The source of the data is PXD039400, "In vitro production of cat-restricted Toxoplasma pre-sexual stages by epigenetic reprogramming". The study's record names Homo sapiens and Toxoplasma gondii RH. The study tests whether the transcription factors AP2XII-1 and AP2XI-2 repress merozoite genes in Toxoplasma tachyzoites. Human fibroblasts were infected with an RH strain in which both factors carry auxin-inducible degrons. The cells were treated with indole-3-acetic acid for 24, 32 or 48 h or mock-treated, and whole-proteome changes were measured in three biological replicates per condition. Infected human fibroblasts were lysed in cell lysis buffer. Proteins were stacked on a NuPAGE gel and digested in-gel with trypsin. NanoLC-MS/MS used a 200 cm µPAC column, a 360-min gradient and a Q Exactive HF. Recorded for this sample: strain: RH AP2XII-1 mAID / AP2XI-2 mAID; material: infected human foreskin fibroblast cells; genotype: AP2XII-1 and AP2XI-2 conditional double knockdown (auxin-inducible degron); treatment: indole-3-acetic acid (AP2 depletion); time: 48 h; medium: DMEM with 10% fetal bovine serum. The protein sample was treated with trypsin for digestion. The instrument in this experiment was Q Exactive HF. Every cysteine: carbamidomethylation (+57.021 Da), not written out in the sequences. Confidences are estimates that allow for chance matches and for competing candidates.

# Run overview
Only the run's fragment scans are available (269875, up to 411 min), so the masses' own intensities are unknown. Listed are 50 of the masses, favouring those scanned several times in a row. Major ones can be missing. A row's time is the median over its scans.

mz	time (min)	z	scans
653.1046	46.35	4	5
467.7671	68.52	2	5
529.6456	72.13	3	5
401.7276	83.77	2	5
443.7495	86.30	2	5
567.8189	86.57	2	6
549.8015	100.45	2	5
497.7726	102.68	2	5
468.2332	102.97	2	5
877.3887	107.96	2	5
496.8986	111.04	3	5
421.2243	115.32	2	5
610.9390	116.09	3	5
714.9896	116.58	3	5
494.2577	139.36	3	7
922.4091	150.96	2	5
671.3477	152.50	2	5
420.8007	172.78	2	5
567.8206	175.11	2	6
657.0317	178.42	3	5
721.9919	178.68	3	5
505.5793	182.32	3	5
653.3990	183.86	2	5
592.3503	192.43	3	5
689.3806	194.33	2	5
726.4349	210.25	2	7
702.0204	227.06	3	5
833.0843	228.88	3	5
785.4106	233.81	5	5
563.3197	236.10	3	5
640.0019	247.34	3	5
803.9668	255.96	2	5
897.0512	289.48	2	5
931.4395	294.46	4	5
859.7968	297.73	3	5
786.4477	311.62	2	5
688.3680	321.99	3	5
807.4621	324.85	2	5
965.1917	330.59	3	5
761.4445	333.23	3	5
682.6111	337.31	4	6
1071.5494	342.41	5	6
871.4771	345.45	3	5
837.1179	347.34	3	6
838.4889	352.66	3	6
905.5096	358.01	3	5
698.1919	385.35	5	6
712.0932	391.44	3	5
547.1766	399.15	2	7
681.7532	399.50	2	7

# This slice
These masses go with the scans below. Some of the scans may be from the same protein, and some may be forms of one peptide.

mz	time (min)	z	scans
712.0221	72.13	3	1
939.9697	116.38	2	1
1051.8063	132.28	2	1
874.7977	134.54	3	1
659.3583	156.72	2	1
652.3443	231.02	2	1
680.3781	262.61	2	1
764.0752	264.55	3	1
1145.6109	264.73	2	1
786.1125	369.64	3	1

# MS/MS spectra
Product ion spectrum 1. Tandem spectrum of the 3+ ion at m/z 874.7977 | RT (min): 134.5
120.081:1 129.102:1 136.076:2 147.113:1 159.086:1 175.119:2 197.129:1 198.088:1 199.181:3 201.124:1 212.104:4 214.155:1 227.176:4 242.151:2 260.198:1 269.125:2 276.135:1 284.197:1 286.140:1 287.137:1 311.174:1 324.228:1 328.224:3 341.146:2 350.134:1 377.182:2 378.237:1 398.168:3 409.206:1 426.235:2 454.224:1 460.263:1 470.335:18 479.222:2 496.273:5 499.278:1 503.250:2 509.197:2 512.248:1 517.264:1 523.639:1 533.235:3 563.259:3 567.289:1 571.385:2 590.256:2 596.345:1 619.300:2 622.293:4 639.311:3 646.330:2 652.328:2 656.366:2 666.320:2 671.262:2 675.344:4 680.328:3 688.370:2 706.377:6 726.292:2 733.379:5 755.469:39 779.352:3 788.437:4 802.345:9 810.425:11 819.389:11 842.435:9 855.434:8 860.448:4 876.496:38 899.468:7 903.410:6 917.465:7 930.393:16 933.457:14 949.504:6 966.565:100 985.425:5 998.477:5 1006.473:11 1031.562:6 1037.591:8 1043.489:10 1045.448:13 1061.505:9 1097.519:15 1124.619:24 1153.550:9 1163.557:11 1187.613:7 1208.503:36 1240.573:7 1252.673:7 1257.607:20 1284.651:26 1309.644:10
Match: LLTPSGYQGPDQIQSAPNPSTPIIK
Probability correct: 99%
Fragment assignments: 147.113 = y1, 260.198 = y2, 470.335 = y4, 571.385 = y5, 755.469 = y7, 378.237 = y7²⁺, 966.565 = y9, 1037.591 = y10, 1124.619 = y11, 1252.673 = y12, 227.176 = b2, 328.224 = b3, 860.448 = b8, 917.465 = b9, 1257.607 = b12, 129.102 = y1-H2O, 842.435 = b8-H2O, 899.468 = b9-H2O, 1240.573 = b12-NH3, 199.181 = a2, 269.125 = internal QSA-H2O, 286.140 = internal TPS, 287.137 = internal QSA, 324.228 = internal PII, 341.146 = internal PDQ, 398.168 = internal QGPD, 533.235 = internal PSGYQ, 590.256 = internal PSGYQG, 136.076 = immonium Y

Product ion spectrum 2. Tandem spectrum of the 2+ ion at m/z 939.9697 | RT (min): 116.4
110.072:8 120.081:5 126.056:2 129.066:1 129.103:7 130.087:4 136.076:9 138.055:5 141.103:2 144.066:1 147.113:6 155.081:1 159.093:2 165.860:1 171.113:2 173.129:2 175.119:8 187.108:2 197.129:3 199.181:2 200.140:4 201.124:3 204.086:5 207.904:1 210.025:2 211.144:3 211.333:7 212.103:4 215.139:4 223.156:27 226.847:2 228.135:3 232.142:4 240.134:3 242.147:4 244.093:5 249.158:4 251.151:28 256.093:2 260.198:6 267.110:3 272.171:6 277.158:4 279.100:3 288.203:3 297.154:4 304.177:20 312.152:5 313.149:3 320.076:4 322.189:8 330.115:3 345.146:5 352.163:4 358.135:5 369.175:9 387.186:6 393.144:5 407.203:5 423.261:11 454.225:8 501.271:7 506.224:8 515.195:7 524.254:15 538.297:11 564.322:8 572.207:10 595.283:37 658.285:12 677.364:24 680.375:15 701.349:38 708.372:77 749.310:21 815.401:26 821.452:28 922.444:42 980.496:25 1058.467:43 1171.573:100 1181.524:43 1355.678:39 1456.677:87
Match: HLASDAIINENYDYLK
Probability correct: 99%
Fragment assignments: 147.113 = y1, 260.198 = y2, 423.261 = y3, 538.297 = y4, 701.349 = y5, 815.401 = y6, 1058.467 = y8, 1171.573 = y9, 1355.678 = y11, 251.151 = b2, 322.189 = b3, 524.254 = b5, 595.283 = b6, 708.372 = b7, 821.452 = b8, 1456.677 = b13, 129.103 = y1-H2O, 130.087 = y1-NH3, 304.177 = b3-H2O, 223.156 = a2, 680.375 = a7, 200.140 = internal IN-CO, 228.135 = internal IN, 244.093 = internal NE, 249.158 = internal YL-CO, 277.158 = internal YL, 279.100 = internal YD, 358.135 = internal NEN, 387.186 = internal LASD, 393.144 = internal NYD, 110.072 = immonium H, 136.076 = immonium Y

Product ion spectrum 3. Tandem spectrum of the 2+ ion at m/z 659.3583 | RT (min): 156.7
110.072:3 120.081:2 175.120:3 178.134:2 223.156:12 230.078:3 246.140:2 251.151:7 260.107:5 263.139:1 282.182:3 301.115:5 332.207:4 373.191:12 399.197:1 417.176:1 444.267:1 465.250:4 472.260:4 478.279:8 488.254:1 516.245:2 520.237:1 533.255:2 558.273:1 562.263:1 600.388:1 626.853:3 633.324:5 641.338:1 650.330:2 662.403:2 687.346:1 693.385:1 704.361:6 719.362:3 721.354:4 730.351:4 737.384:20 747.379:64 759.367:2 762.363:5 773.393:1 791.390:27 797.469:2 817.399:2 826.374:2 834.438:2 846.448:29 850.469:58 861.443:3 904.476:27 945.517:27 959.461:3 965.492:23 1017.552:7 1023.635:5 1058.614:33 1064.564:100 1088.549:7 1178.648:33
Match: VCLVVPGDFVGR
Probability correct: 90%
Fragment assignments: 175.120 = y1, 478.279 = y4, 650.330 = y6, 747.379 = y7, 846.448 = y8, 945.517 = y9, 260.107 = b2, 373.191 = b3, 472.260 = b4, 730.351 = y7-NH3, 444.267 = a4, 417.176 = internal PGDF, 516.245 = internal PGDFV, 120.081 = immonium F

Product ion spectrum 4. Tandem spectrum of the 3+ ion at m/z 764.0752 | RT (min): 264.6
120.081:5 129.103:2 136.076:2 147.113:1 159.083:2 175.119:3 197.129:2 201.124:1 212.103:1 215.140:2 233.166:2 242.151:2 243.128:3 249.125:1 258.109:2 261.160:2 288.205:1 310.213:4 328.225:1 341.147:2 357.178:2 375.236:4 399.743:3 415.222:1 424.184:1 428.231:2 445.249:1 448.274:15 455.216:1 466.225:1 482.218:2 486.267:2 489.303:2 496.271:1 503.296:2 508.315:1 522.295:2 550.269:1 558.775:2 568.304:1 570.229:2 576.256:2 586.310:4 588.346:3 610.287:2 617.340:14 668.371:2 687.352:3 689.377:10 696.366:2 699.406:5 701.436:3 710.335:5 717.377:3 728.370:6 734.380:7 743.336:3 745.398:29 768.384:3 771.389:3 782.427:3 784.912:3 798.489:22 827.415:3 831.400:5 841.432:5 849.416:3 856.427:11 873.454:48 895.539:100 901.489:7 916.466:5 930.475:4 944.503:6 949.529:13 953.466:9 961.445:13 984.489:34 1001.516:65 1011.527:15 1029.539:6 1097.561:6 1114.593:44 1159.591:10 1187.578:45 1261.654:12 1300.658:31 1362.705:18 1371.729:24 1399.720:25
Match: ITLLEETQTFLQQQNQSLR
Probability correct: 99%
Fragment assignments: 175.119 = y1, 288.205 = y2, 375.236 = y3, 503.296 = y4, 617.340 = y5, 745.398 = y6, 873.454 = y7, 1001.516 = y8, 1114.593 = y9, 1261.654 = y10, 1362.705 = y11, 215.140 = b2, 328.225 = b3, 1029.539 = b9, 486.267 = y4-NH3, 728.370 = y6-NH3, 856.427 = y7-NH3, 428.231 = y7-H2O²⁺, 984.489 = y8-NH3, 1097.561 = y9-NH3, 916.466 = y15-H2O²⁺, 197.129 = b2-H2O, 310.213 = b3-H2O, 782.427 = b7-H2O, 1011.527 = b9-H2O, 1159.591 = b10-NH3, 201.124 = internal SL, 233.166 = internal FL-CO, 242.151 = internal LQ, 249.125 = internal TF, 261.160 = internal FL, 120.081 = immonium F

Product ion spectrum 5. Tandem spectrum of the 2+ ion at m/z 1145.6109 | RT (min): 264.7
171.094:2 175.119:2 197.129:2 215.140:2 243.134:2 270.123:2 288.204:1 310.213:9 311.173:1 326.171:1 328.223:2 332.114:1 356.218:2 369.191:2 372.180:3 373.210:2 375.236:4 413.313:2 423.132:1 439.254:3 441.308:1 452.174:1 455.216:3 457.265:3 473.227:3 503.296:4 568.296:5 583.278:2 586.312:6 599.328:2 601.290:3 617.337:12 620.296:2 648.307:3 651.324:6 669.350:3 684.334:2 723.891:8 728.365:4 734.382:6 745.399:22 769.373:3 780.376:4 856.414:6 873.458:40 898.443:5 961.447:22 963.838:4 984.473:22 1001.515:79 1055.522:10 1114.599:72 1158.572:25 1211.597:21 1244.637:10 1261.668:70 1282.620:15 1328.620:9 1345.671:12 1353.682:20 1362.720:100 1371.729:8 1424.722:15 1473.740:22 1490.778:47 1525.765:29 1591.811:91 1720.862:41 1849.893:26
Same neutral mass as scan 4, in a different charge state and at about the same time. Recurring here: scan 4's y4, y5, y6, y7, y8, y9, y10 and y11.
Match: ITLLEETQTFLQQQNQSLR
Probability correct: 99%
Fragment assignments: 175.119 = y1, 288.204 = y2, 375.236 = y3, 503.296 = y4, 617.337 = y5, 745.399 = y6, 873.458 = y7, 1001.515 = y8, 1114.599 = y9, 1261.668 = y10, 1362.720 = y11, 1490.778 = y12, 1591.811 = y13, 1720.862 = y14, 1849.893 = y15, 215.140 = b2, 328.223 = b3, 441.308 = b4, 599.328 = y5-H2O, 728.365 = y6-NH3, 1244.637 = y10-NH3, 1473.740 = y12-NH3, 197.129 = b2-H2O, 310.213 = b3-H2O, 413.313 = a4, 243.134 = internal LE, 356.218 = internal LLE, 372.180 = internal LEE, 457.265 = internal TLLE, 473.227 = internal LEET

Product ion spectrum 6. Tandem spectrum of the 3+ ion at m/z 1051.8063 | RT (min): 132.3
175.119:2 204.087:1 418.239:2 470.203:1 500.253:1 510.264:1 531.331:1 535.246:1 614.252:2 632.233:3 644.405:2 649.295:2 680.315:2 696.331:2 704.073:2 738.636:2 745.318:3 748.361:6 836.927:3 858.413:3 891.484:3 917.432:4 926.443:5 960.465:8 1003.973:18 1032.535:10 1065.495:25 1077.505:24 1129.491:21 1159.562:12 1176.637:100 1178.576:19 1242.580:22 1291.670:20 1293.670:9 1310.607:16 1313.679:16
Match: TASSGESDTYFSSCGTGGSHPNSSFLLTAAR selected as M+1
Probability correct: 90%
Fragment assignments: 175.119 = y1, 418.239 = y4, 531.331 = y5, 644.405 = y6, 1176.637 = y11, 1313.679 = y12, 836.927 = y17²⁺, 960.465 = y19²⁺, 1003.973 = y20²⁺, 1077.505 = y21²⁺, 1310.607 = y25²⁺

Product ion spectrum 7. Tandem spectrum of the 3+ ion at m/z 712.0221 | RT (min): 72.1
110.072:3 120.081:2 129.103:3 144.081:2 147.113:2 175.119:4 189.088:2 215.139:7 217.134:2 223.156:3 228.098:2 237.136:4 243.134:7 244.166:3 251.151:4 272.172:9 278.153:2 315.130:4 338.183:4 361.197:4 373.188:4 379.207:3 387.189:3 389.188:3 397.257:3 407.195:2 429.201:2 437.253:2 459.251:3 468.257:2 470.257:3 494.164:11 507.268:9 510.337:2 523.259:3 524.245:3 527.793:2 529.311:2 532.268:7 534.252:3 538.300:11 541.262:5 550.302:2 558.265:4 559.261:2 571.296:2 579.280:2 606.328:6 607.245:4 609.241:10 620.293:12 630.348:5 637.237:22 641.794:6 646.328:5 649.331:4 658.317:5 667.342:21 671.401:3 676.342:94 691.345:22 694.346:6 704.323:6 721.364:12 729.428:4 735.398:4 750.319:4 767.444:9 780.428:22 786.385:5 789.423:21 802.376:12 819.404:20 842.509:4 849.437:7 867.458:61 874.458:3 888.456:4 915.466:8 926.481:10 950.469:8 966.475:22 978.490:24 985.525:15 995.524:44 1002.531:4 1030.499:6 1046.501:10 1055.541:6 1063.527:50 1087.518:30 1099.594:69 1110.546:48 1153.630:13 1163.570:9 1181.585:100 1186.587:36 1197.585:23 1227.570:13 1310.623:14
Match: HIQQVDCSGNDLEQLHIK
Probability correct: 55%
Fragment assignments: 147.113 = y1, 397.257 = y3, 510.337 = y4, 767.444 = y6, 251.151 = b2, 379.207 = b3, 507.268 = b4, 606.328 = b5, 721.364 = b6, 129.103 = y1-H2O, 361.197 = b3-H2O, 223.156 = a2, 110.072 = immonium H

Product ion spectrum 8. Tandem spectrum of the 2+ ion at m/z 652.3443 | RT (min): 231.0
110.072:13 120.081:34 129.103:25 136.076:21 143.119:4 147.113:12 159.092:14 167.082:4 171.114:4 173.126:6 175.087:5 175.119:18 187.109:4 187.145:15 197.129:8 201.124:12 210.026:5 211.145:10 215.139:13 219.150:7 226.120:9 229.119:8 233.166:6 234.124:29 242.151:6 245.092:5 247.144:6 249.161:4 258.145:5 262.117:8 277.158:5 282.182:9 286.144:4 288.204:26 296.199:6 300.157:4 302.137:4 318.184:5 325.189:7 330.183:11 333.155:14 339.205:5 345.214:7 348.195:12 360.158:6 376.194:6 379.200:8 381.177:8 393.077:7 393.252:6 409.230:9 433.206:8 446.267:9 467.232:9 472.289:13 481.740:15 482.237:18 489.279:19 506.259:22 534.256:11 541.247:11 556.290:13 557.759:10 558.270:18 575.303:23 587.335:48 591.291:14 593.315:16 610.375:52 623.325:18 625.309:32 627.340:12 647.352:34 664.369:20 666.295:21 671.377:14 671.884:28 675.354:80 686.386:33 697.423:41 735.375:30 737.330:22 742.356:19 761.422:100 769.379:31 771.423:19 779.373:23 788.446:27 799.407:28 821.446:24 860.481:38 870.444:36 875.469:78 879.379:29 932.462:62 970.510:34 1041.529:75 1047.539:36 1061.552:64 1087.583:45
Match: EIWSLWISGGR
Probability correct: 95%
Fragment assignments: 175.119 = y1, 376.194 = y4, 489.279 = y5, 675.354 = y6, 788.446 = y7, 875.469 = y8, 1061.552 = y9, 215.139 = a2, 159.092 = immonium W
Probable second peptide in the scan: YAICSALAASALPALVM(ox)SK/3 at m/z 651.68, with 147.113 = y1, 381.177 = y3, 664.369 = y6, 666.295 = b6, 761.422 = y7, 779.373 = b7

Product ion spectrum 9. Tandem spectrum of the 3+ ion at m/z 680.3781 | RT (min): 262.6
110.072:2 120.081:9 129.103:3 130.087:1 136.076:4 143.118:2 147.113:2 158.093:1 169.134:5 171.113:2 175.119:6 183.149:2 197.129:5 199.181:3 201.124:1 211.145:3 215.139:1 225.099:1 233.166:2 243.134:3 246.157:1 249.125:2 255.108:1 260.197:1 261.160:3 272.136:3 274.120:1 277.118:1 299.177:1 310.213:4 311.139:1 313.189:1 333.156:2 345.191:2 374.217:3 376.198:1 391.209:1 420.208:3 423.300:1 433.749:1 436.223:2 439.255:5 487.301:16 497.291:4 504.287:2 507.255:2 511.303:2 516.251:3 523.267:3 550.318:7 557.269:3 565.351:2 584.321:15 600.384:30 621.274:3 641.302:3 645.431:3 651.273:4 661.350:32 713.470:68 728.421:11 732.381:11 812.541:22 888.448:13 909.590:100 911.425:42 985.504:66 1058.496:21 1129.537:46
Match: FIVHSPDDFAPVLLLQAR selected as M+1
Probability correct: 99%
Fragment assignments: 175.119 = y1, 246.157 = y2, 374.217 = y3, 487.301 = y4, 600.384 = y5, 713.470 = y6, 812.541 = y7, 909.590 = y8, 261.160 = b2, 497.291 = b4, 584.321 = b5, 911.425 = b8, 1058.496 = b9, 1129.537 = b10, 158.093 = y1-NH3, 233.166 = a2, 169.134 = internal PV-CO, 197.129 = internal PV, 225.099 = internal HS, 310.213 = internal PVL, 313.189 = internal LQA, 423.300 = internal PVLL, 110.072 = immonium H, 120.081 = immonium F

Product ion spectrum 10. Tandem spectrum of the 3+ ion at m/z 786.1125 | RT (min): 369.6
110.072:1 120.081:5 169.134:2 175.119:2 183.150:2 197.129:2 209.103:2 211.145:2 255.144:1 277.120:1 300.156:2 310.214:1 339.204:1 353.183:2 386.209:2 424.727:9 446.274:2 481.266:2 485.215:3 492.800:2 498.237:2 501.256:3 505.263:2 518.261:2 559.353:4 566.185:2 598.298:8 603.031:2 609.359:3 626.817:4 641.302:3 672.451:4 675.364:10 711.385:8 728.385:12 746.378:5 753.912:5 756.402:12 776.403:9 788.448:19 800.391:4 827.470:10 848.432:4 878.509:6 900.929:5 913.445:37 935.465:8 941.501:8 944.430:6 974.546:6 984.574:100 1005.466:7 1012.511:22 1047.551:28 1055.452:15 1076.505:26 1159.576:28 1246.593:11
Match: DALPTATFPLVFVPVLGLEQTK
Probability correct: 60%
Fragment assignments: 505.263 = y4, 675.364 = y6, 788.448 = y7, 984.574 = y9, 300.156 = b3, 310.214 = internal PLV, 518.261 = internal PTATF, 609.359 = internal PVLGLE, 120.081 = immonium F

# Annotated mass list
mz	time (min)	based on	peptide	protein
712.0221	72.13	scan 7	HIQQVDCSGNDLEQLHIK (uncertain)	NUP98, if the peptide is right
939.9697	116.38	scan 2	HLASDAIINENYDYLK	NUP98
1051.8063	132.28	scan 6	TASSGESDTYFSSCGTGGSHPNSSFLLTAAR selected as M+1	KH domain containing protein (A0A0F7UTT2)
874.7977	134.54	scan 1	LLTPSGYQGPDQIQSAPNPSTPIIK	KH domain containing protein (A0A0F7UTT2)
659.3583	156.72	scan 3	VCLVVPGDFVGR	KH domain containing protein (A0A0F7UTT2)
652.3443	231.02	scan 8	EIWSLWISGGR	Diphthine--ammonia ligase (A0A7J6K6Z0)
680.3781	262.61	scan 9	FIVHSPDDFAPVLLLQAR selected as M+1	Diphthine--ammonia ligase (A0A7J6K6Z0)
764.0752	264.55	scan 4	ITLLEETQTFLQQQNQSLR	KH domain containing protein (A0A0F7UTT2)
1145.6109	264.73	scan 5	ITLLEETQTFLQQQNQSLR	KH domain containing protein (A0A0F7UTT2)
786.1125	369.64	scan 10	DALPTATFPLVFVPVLGLEQTK (uncertain)	Diphthine--ammonia ligase (A0A7J6K6Z0), if the peptide is right

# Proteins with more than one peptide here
- Scans 1, 3, 4, 5 and 6: 4 peptides of KH domain containing protein (BN1205_079640, A0A0F7UTT2, Toxoplasma gondii). These scans cover residues 101-131, 467-485, 513-537 and 649-660 of its 761 residues.
- Scans 8 and 9: 2 peptides of Diphthine--ammonia ligase (TGRH88_036170, A0A7J6K6Z0, Toxoplasma gondii). These scans cover residues 286-303 and 1562-1572 of its 1916 residues. Scan 10 may belong here too.